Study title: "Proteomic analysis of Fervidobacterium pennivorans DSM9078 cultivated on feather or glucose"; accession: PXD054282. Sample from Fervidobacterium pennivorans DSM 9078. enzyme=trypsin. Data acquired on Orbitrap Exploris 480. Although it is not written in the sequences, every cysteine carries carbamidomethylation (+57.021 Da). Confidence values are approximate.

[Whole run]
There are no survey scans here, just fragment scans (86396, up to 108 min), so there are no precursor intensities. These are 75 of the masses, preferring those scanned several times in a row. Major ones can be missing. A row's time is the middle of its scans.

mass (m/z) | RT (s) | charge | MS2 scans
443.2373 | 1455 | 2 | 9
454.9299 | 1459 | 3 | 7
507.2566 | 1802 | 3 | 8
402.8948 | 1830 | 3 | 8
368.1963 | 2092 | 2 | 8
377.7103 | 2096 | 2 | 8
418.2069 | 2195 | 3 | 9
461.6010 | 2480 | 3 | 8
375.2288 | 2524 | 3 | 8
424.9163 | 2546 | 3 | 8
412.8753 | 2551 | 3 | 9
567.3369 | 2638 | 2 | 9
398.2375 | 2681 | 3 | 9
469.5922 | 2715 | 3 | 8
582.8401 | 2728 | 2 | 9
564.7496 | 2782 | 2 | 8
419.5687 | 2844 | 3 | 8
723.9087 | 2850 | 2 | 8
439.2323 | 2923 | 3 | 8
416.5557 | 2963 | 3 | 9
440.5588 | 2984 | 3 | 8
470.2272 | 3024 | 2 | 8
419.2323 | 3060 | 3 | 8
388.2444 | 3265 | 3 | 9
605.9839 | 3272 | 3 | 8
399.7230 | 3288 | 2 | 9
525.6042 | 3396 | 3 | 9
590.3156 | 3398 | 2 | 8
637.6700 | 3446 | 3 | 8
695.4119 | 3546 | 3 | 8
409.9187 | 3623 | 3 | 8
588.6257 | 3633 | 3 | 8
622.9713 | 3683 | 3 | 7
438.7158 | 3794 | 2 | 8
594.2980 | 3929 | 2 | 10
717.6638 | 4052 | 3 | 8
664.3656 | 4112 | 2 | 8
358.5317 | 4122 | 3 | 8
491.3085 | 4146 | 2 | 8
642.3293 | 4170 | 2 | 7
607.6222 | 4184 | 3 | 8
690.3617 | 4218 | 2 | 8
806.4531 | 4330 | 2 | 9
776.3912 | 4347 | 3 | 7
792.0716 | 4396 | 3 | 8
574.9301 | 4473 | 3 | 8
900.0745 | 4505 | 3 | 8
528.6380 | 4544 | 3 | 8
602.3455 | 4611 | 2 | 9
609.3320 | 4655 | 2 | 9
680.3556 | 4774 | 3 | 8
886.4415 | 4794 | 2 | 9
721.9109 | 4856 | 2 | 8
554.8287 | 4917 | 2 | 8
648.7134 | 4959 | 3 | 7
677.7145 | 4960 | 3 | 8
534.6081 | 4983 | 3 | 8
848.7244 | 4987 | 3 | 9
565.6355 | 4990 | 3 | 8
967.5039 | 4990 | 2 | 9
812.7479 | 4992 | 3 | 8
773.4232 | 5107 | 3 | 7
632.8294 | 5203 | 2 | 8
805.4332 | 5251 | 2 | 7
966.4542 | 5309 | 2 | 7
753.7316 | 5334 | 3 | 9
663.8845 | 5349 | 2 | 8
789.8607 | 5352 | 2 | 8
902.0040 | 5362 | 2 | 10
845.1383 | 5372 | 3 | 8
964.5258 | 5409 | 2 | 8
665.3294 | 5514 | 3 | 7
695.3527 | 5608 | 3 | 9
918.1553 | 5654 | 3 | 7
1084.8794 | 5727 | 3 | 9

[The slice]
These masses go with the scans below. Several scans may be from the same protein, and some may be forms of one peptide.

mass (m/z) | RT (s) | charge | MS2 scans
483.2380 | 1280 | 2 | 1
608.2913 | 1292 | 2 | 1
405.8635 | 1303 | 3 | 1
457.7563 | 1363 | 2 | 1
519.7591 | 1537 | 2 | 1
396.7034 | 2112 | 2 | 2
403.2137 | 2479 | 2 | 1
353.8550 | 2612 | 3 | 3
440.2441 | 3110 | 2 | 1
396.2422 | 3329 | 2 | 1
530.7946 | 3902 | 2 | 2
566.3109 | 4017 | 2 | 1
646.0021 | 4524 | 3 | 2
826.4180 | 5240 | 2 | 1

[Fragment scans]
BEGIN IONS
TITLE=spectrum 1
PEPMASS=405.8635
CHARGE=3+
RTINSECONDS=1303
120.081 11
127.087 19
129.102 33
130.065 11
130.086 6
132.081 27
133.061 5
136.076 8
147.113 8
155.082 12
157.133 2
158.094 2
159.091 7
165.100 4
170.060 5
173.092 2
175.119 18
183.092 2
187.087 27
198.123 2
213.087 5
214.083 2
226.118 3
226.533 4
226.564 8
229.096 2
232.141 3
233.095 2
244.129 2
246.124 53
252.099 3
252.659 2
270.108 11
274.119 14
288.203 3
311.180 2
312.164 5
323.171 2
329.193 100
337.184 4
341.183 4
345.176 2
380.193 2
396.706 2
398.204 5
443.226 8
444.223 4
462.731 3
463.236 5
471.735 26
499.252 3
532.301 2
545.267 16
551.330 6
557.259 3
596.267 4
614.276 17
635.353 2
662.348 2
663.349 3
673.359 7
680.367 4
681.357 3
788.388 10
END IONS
Assigned peaks: 175.119 [y1] | 232.141 [y2] | 329.193 [y3] | 165.100 [y3^2] | 444.223 [y4] | 545.267 [y5] | 673.359 [y6] | 337.184 [y6^2] | 788.388 [y7] | 443.226 [y8^2] | 471.735 [y9^2] | 274.119 [b2] | 158.094 [y1-17] | 311.180 [y3-18] | 312.164 [y3-17] | 462.731 [y9-18^2] | 246.124 [a2] | 127.087 [GP-28 internal] | 155.082 [GP internal] | 213.087 [PD internal] | 244.129 [DK internal] | 270.108 [GPD internal] | 341.183 [PDK internal] | 345.176 [DKT internal] | 398.204 [GPDK internal] | 557.259 [PDKTD internal] | 159.091 [W immonium]
ID: SWGPDKTDPGR
Confidence: very strong, 99%
Protein: ABC-type dipeptide/oligopeptide/nickel transport system, permease component (Ferpe_1839, H9UEE7)

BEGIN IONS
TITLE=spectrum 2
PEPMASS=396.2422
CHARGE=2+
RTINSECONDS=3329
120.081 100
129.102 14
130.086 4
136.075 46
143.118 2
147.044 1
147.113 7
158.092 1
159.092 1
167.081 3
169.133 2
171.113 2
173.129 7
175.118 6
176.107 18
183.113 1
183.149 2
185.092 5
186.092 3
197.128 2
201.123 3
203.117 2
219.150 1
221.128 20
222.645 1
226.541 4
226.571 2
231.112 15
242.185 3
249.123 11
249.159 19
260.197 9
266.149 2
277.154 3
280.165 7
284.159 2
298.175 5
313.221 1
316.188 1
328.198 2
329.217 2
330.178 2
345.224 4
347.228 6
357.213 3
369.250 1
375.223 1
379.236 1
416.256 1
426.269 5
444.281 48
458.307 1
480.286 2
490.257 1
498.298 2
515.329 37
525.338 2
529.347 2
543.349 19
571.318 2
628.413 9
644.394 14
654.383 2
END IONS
Assigned peaks: 175.118 [y1] | 345.224 [y3] | 458.307 [y4] | 515.329 [y5] | 628.413 [y6] | 277.154 [b2] | 158.092 [y1-17] | 328.198 [y3-17] | 498.298 [y5-17] | 249.159 [a2] | 136.075 [Y immonium]
ID: YLGLGIR
Confidence: very strong, 98%
Protein: ABC-type dipeptide/oligopeptide/nickel transport system, permease component (Ferpe_1839, H9UEE7)

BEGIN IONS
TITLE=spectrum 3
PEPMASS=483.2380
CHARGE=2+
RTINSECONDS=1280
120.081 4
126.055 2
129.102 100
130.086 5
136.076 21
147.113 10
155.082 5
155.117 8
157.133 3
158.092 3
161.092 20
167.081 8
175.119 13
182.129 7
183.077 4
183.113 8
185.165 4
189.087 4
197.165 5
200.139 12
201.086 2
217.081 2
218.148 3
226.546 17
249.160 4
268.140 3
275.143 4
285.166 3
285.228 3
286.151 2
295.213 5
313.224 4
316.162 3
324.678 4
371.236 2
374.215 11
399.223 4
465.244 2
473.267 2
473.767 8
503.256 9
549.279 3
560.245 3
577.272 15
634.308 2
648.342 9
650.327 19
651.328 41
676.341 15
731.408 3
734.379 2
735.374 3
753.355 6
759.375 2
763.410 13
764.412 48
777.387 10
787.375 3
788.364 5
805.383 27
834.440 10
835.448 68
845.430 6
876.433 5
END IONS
Assigned peaks: 161.092 [y2] | 285.166 [b2] | 577.272 [b4] | 676.341 [b5] | 805.383 [b6] | 268.140 [b2-17] | 560.245 [b4-17] | 787.375 [b6-18] | 788.364 [b6-17] | 549.279 [a4] | 648.342 [a5] | 777.387 [a6] | 136.076 [Y immonium]
ID: QREYVEAA
Confidence: very strong, 98%
Protein: ABC-type dipeptide/oligopeptide/nickel transport system, permease component (Ferpe_1839, H9UEE7)

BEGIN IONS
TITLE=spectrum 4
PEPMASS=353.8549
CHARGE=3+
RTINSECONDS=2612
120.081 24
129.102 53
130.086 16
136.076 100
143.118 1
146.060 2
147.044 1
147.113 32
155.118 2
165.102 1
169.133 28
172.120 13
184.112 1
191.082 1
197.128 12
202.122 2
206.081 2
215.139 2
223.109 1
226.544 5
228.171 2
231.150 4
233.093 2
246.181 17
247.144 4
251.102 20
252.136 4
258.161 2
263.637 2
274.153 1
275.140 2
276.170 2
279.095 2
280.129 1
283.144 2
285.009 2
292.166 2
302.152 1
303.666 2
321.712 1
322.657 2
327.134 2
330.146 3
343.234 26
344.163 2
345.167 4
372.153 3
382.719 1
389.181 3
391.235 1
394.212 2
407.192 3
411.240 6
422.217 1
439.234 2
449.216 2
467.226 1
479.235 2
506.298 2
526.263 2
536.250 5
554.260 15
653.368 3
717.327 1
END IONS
Assigned peaks: 147.113 [y1] | 246.181 [y2] | 343.234 [y3] | 172.120 [y3^2] | 506.298 [y4] | 653.368 [y5] | 391.235 [y6^2] | 279.095 [b2] | 407.192 [b3] | 554.260 [b4] | 717.327 [b5] | 129.102 [y1-18] | 130.086 [y1-17] | 228.171 [y2-18] | 382.719 [y6-17^2] | 389.181 [b3-18] | 536.250 [b4-18] | 251.102 [a2] | 526.263 [a4] | 169.133 [PV-28 internal] | 197.128 [PV internal] | 276.170 [KF internal] | 292.166 [YK internal] | 439.234 [YKF internal] | 120.081 [F immonium] | 136.076 [Y immonium]
ID: DYKFYPVK
Confidence: very strong, 99%
Protein: ABC-type dipeptide/oligopeptide/nickel transport system, permease component (Ferpe_1839, H9UEE7)

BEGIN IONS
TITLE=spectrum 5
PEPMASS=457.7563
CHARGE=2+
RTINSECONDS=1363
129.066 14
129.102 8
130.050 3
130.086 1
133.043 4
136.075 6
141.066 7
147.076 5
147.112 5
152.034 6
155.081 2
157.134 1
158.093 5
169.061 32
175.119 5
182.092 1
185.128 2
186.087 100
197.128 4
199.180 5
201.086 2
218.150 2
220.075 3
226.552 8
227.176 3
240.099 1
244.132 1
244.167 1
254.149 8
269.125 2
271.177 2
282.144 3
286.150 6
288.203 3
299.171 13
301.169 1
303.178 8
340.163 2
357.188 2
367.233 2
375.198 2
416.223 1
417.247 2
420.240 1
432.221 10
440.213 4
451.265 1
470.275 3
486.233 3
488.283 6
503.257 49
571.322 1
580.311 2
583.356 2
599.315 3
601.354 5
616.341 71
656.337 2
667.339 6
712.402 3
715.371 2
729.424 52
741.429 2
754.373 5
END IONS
Assigned peaks: 147.076 [y1] | 303.178 [y2] | 432.221 [y3] | 503.257 [y4] | 616.341 [y5] | 729.424 [y6] | 186.087 [b2] | 299.171 [b3] | 129.066 [y1-18] | 130.050 [y1-17] | 286.150 [y2-17] | 486.233 [y4-17] | 599.315 [y5-17] | 712.402 [y6-17] | 420.240 [y7-18^2] | 169.061 [b2-17] | 282.144 [b3-17] | 158.093 [a2] | 271.177 [a3] | 157.134 [LA-28 internal] | 185.128 [LA internal] | 199.180 [IL-28 internal] | 201.086 [AE internal] | 227.176 [IL internal] | 357.188 [AER internal] | 470.275 [LAER internal]
ID: GQILAERQ
Confidence: very strong, 99%
Protein: ABC-type dipeptide/oligopeptide/nickel transport system, permease component (Ferpe_1839, H9UEE7)

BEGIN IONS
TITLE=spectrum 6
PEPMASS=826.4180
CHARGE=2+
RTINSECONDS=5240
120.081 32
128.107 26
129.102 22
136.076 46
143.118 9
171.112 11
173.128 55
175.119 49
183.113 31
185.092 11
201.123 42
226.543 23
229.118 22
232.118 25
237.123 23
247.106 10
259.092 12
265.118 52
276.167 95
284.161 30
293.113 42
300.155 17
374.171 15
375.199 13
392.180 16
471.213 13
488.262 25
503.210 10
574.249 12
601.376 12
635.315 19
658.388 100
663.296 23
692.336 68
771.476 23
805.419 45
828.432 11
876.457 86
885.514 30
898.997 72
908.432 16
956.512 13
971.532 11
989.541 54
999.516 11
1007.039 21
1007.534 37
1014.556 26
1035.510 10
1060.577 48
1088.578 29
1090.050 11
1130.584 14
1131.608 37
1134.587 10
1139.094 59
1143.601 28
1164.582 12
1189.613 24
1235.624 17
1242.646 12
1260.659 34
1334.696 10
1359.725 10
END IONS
Assigned peaks: 175.119 [y1] | 276.167 [y2] | 635.315 [y5] | 692.336 [y6] | 805.419 [y7] | 876.457 [y8] | 989.541 [y9] | 1060.577 [y10] | 1131.608 [y11] | 1260.659 [y12] | 1359.725 [y13] | 293.113 [b2] | 392.180 [b3] | 663.296 [b6] | 1164.582 [b11] | 971.532 [y9-18] | 1242.646 [y12-18] | 374.171 [b3-18] | 503.210 [b4-18] | 574.249 [b5-18] | 999.516 [b10-18] | 265.118 [a2] | 143.118 [LG-28 internal] | 171.112 [LG internal] | 229.118 [VE internal] | 300.155 [VEA internal] | 120.081 [F immonium] | 136.076 [Y immonium]
ID: EYVEAAIALGFPDTR
Confidence: very strong, 99%
Protein: ABC-type dipeptide/oligopeptide/nickel transport system, permease component (Ferpe_1839, H9UEE7)
Further peaks fit a co-eluting peptide: VTTYTDVRVEAVEENLGILAER, 3+, precursor 826.43. Ions: 201.123 [b2] | 375.199 [y3] | 658.388 [y6] | 771.476 [y7] | 885.514 [y8] | 1014.556 [y9] | 1143.601 [y10] | 1235.624 [b11] | 1334.696 [b12]

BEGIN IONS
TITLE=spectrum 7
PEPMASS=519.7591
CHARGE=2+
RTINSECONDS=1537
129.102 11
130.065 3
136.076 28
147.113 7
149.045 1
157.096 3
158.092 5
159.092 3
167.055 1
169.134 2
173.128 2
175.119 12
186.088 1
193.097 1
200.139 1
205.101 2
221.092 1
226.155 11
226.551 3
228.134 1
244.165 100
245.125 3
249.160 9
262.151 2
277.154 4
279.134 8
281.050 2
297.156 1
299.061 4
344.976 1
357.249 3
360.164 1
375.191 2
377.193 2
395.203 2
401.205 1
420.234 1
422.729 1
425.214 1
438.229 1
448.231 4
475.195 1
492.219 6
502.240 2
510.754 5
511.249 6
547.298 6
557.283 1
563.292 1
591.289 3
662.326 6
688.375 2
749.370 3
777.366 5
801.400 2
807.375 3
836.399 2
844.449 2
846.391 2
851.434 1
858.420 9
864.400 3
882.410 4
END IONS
Assigned peaks: 175.119 [y1] | 262.151 [y2] | 448.231 [y3] | 547.298 [y4] | 662.326 [y5] | 438.229 [y7^2] | 221.092 [b2] | 377.193 [b3] | 492.219 [b4] | 591.289 [b5] | 777.366 [b6] | 864.400 [b7] | 158.092 [y1-17] | 245.125 [y2-17] | 801.400 [y6-17] | 401.205 [y6-17^2] | 858.420 [y7-17] | 360.164 [b3-17] | 475.195 [b4-17] | 846.391 [b7-18] | 193.097 [a2] | 563.292 [a5] | 749.370 [a6] | 510.754 [p-18^2] | 511.249 [p-17^2] | 557.283 [RDVW internal] | 136.076 [Y immonium] | 159.092 [W immonium]
ID: YGRDVWSR
Confidence: very strong, 99%
Protein: ABC-type dipeptide/oligopeptide/nickel transport system, permease component (Ferpe_1839, H9UEE7)

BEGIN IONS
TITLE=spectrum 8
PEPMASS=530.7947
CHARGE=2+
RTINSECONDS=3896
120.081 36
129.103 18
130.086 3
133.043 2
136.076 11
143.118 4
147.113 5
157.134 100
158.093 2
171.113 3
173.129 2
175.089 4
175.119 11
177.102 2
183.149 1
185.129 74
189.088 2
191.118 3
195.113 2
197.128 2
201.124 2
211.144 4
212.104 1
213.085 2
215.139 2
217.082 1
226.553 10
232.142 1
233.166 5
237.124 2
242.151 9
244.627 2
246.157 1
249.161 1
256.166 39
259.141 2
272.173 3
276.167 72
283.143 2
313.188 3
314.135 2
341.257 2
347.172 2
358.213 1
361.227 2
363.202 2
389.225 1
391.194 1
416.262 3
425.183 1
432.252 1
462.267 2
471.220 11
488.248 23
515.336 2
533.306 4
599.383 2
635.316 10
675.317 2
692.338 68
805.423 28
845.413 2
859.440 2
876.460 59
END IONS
Against scan 6, this peptide measures about 591.25 Da lighter. Shared peaks include that scan's y1, y2, y5, y6, y7 and y8.
Assigned peaks: 175.119 [y1] | 276.167 [y2] | 391.194 [y3] | 488.248 [y4] | 635.316 [y5] | 692.338 [y6] | 805.423 [y7] | 876.460 [y8] | 185.129 [b2] | 256.166 [b3] | 158.093 [y1-17] | 259.141 [y2-17] | 471.220 [y4-17] | 675.317 [y6-17] | 859.440 [y8-17] | 157.134 [a2] | 143.118 [LG-28 internal] | 171.113 [LG internal] | 189.088 [DT-28 internal] | 213.085 [PD internal] | 217.082 [DT internal] | 242.151 [ALG internal] | 314.135 [PDT internal] | 120.081 [F immonium]
ID: AIALGFPDTR
Confidence: very strong, 99%
Protein: ABC-type dipeptide/oligopeptide/nickel transport system, permease component (Ferpe_1839, H9UEE7)

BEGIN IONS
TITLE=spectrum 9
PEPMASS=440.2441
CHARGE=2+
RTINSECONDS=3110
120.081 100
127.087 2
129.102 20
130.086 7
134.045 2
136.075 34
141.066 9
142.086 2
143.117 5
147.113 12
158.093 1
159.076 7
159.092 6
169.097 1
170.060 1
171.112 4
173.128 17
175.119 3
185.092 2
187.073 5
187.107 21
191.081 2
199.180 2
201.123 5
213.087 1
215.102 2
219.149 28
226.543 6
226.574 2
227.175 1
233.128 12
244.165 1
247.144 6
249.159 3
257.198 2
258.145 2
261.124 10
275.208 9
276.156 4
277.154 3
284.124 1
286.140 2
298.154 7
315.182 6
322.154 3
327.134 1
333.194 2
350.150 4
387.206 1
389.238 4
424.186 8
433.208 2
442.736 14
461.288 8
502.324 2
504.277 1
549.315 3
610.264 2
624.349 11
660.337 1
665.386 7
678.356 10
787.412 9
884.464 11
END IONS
Assigned peaks: 147.113 [y1] | 276.156 [y2] | 389.238 [y3] | 502.324 [y4] | 665.386 [y5] | 333.194 [y5^2] | 215.102 [b2] | 129.102 [y1-18] | 130.086 [y1-17] | 258.145 [y2-18] | 187.107 [a2] | 136.075 [Y immonium]
ID: DVYILEK
Confidence: strong, 85%
Protein: ABC-type dipeptide/oligopeptide/nickel transport system, permease component (Ferpe_1839, H9UEE7)

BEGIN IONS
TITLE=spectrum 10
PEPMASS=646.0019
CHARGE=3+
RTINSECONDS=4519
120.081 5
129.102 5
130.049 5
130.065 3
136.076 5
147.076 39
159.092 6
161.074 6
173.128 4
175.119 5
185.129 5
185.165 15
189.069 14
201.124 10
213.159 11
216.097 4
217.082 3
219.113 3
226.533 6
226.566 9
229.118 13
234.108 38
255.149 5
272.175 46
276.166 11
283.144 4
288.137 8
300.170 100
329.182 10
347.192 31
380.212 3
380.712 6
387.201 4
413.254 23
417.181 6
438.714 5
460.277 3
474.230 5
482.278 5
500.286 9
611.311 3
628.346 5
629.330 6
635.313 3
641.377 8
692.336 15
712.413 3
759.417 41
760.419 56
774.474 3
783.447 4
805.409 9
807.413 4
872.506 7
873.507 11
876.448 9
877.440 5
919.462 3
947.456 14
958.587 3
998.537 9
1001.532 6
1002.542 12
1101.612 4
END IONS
Compared with scan 6, this peptide measures about 284.16 Da heavier. Shared peaks include scan 6's y1, y2, y5, y6, y7 and y8. Shifted by that mass: scan 6's b6 to 947.456 (b8 here).
Assigned peaks: 175.119 [y1] | 276.166 [y2] | 635.313 [y5] | 692.336 [y6] | 805.409 [y7] | 876.448 [y8] | 438.714 [b7^2] | 947.456 [b8] | 474.230 [b8^2] | 919.462 [a8] | 120.081 [F immonium] | 136.076 [Y immonium]
ID: QREYVEAAIALGFPDTR
Confidence: strong, 90%
Protein: ABC-type dipeptide/oligopeptide/nickel transport system, permease component (Ferpe_1839, H9UEE7)
Further peaks fit a co-eluting peptide: GMVELPMGVTVR, 2+, precursor 644.84. Ions: 189.069 [b2] | 288.137 [b3] | 417.181 [b4] | 759.417 [y7] | 872.506 [y8]

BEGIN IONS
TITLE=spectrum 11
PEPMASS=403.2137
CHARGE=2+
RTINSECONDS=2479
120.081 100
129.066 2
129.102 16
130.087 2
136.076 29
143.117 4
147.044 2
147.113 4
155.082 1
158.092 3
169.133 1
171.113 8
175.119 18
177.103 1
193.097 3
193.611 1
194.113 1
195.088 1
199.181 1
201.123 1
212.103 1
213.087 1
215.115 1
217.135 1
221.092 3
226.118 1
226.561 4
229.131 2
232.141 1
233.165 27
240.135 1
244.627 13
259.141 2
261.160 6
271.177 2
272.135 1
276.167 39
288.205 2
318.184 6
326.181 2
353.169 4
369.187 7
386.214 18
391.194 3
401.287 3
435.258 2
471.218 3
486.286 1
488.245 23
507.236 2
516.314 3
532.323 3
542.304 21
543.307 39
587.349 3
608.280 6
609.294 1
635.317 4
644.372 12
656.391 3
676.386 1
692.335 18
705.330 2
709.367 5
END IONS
Against scan 8, the neutral mass is about 255.16 Da lighter. Recurring here: that scan's y1, y2, y3, y4, y5 and y6.
Assigned peaks: 175.119 [y1] | 276.167 [y2] | 391.194 [y3] | 488.245 [y4] | 244.627 [y4^2] | 635.317 [y5] | 692.335 [y6] | 171.113 [b2] | 318.184 [b3] | 158.092 [y1-17] | 259.141 [y2-17] | 471.218 [y4-17] | 143.117 [a2] | 213.087 [PD internal] | 120.081 [F immonium]
ID: LGFPDTR
Confidence: very strong, 99%
Protein: ABC-type dipeptide/oligopeptide/nickel transport system, permease component (Ferpe_1839, H9UEE7)

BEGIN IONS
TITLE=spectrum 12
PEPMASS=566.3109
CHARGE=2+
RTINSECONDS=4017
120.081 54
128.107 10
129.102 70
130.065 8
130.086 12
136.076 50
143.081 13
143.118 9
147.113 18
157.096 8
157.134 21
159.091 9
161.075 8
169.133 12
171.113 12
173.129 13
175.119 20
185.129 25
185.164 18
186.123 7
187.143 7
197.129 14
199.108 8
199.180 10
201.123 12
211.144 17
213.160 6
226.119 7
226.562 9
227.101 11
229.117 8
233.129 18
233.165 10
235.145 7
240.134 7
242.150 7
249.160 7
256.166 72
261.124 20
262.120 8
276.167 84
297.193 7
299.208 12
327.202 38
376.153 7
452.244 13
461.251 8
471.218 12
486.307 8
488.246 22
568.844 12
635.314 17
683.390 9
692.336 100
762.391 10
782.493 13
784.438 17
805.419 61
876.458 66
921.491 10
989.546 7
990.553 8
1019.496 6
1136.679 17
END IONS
Against scan 8, the neutral mass is about 71.03 Da heavier. The peaks in common include that scan's y1, y2, y4, y5, y6, y7 and y8. Shifted by that mass: that scan's b2 to 256.166 (b3 here), b3 to 327.202 (b4 here).
Assigned peaks: 175.119 [y1] | 276.167 [y2] | 488.246 [y4] | 635.314 [y5] | 692.336 [y6] | 805.419 [y7] | 876.458 [y8] | 989.546 [y9] | 143.081 [b2] | 256.166 [b3] | 327.202 [b4] | 471.218 [y4-17] | 299.208 [a4] | 143.118 [LG-28 internal] | 157.134 [AI-28 internal] | 171.113 [LG internal] | 185.129 [AI internal] | 242.150 [ALG internal] | 120.081 [F immonium] | 990.553 [y9 13C]
ID: AAIALGFPDTR
Confidence: very strong, 99%
Protein: ABC-type dipeptide/oligopeptide/nickel transport system, permease component (Ferpe_1839, H9UEE7)

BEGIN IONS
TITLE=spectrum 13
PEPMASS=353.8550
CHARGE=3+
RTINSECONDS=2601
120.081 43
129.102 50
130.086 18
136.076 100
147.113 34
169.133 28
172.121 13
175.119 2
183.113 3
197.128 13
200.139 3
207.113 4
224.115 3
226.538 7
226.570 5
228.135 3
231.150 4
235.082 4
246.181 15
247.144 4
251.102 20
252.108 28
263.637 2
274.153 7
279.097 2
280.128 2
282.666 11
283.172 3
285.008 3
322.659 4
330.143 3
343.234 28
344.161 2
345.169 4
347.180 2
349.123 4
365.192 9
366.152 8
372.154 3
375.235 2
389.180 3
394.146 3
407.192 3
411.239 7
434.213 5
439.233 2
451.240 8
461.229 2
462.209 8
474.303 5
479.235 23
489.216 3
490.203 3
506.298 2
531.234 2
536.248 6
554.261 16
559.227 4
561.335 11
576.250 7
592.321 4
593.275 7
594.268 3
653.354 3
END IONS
Same precursor as scan 4 and at about the same time. Shared peaks include scan 4's b2, b3, b4, y1, y2, y3, y3^2 and y4.
Assigned peaks: 147.113 [y1] | 246.181 [y2] | 343.234 [y3] | 172.121 [y3^2] | 506.298 [y4] | 279.097 [b2] | 407.192 [b3] | 554.261 [b4] | 129.102 [y1-18] | 130.086 [y1-17] | 389.180 [b3-18] | 536.248 [b4-18] | 251.102 [a2] | 169.133 [PV-28 internal] | 197.128 [PV internal] | 439.233 [YKF internal] | 120.081 [F immonium] | 136.076 [Y immonium]
ID: DYKFYPVK
Confidence: very strong, 99%
Protein: ABC-type dipeptide/oligopeptide/nickel transport system, permease component (Ferpe_1839, H9UEE7)

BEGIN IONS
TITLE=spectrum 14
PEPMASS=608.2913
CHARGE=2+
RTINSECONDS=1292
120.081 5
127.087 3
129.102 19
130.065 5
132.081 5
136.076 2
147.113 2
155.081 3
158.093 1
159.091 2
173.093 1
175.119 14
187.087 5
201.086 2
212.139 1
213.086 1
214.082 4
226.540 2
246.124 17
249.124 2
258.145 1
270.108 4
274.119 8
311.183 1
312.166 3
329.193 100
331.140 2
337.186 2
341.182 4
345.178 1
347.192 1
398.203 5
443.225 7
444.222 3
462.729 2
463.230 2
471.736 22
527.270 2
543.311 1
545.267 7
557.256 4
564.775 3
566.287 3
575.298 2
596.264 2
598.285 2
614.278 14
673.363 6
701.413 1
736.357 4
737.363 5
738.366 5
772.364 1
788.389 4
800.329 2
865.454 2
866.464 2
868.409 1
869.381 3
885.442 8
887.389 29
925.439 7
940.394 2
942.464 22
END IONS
Same neutral mass as scan 1, at another charge and at about the same time. Recurring here: that scan's y3, y4, y5, y6, y6^2, y7, y8^2 and y9^2.
Assigned peaks: 175.119 [y1] | 329.193 [y3] | 444.222 [y4] | 545.267 [y5] | 673.363 [y6] | 337.186 [y6^2] | 788.389 [y7] | 885.442 [y8] | 443.225 [y8^2] | 942.464 [y9] | 471.736 [y9^2] | 564.775 [y10^2] | 274.119 [b2] | 331.140 [b3] | 772.364 [b7] | 887.389 [b8] | 158.093 [y1-17] | 311.183 [y3-18] | 312.166 [y3-17] | 868.409 [y8-17] | 925.439 [y9-17] | 462.729 [y9-18^2] | 869.381 [b8-18] | 246.124 [a2] | 127.087 [GP-28 internal] | 155.081 [GP internal] | 213.086 [PD internal] | 270.108 [GPD internal] | 341.182 [PDK internal] | 345.178 [DKT internal] | 398.203 [GPDK internal] | 557.256 [PDKTD internal] | 159.091 [W immonium] | 463.230 [y9-18^2 13C]
ID: SWGPDKTDPGR
Confidence: very strong, 99%
Protein: ABC-type dipeptide/oligopeptide/nickel transport system, permease component (Ferpe_1839, H9UEE7)

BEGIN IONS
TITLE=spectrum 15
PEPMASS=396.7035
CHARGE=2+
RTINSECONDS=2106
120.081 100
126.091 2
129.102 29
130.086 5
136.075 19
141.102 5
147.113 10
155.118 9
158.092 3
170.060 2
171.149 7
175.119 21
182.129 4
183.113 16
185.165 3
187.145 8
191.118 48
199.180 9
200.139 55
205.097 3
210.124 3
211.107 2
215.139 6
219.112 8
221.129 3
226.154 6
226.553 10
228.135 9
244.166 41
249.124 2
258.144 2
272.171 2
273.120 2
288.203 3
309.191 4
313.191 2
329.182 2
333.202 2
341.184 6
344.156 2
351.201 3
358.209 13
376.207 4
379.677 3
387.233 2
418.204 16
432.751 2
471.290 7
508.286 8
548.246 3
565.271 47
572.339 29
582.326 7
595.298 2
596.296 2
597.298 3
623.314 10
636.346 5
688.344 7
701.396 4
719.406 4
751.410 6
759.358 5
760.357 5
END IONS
Assigned peaks: 175.119 [y1] | 418.204 [y4] | 565.271 [y5] | 228.135 [b2] | 158.092 [y1-17] | 273.120 [y2-17] | 344.156 [y3-17] | 548.246 [y5-17] | 210.124 [b2-18] | 211.107 [b2-17] | 200.139 [a2] | 120.081 [F immonium]
ID: NIFGADR
Confidence: moderate, 80%
Protein: ABC-type dipeptide/oligopeptide/nickel transport system, permease component (Ferpe_1839, H9UEE7), if the peptide is right

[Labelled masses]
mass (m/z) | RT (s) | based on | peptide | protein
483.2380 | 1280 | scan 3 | QREYVEAA | ABC-type dipeptide/oligopeptide/nickel transport system, permease component (H9UEE7)
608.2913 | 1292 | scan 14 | SWGPDKTDPGR | ABC-type dipeptide/oligopeptide/nickel transport system, permease component (H9UEE7)
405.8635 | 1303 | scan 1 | SWGPDKTDPGR | ABC-type dipeptide/oligopeptide/nickel transport system, permease component (H9UEE7)
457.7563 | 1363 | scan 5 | GQILAERQ | ABC-type dipeptide/oligopeptide/nickel transport system, permease component (H9UEE7)
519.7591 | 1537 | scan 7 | YGRDVWSR | ABC-type dipeptide/oligopeptide/nickel transport system, permease component (H9UEE7)
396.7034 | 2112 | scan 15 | NIFGADR (uncertain) | ABC-type dipeptide/oligopeptide/nickel transport system, permease component (H9UEE7), if the peptide is right
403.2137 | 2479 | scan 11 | LGFPDTR | ABC-type dipeptide/oligopeptide/nickel transport system, permease component (H9UEE7)
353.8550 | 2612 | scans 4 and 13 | DYKFYPVK | ABC-type dipeptide/oligopeptide/nickel transport system, permease component (H9UEE7)
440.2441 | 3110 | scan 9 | DVYILEK | ABC-type dipeptide/oligopeptide/nickel transport system, permease component (H9UEE7)
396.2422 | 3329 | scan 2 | YLGLGIR | ABC-type dipeptide/oligopeptide/nickel transport system, permease component (H9UEE7)
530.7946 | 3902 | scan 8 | AIALGFPDTR | ABC-type dipeptide/oligopeptide/nickel transport system, permease component (H9UEE7)
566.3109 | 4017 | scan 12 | AAIALGFPDTR | ABC-type dipeptide/oligopeptide/nickel transport system, permease component (H9UEE7)
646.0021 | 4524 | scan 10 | QREYVEAAIALGFPDTR | ABC-type dipeptide/oligopeptide/nickel transport system, permease component (H9UEE7)
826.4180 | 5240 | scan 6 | EYVEAAIALGFPDTR | ABC-type dipeptide/oligopeptide/nickel transport system, permease component (H9UEE7)

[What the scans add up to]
- Scans 1, 2, 3, 4, 5, 6, 7, 8, 9, 10, 11, 12, 13 and 14: 12 peptides of ABC-type dipeptide/oligopeptide/nickel transport system, permease component (Ferpe_1839, H9UEE7). These scans cover residues 292-299, 304-314, 350-357, 452-475, 509-515 and 530-536 of its 571 residues. Scan 15 may belong here too.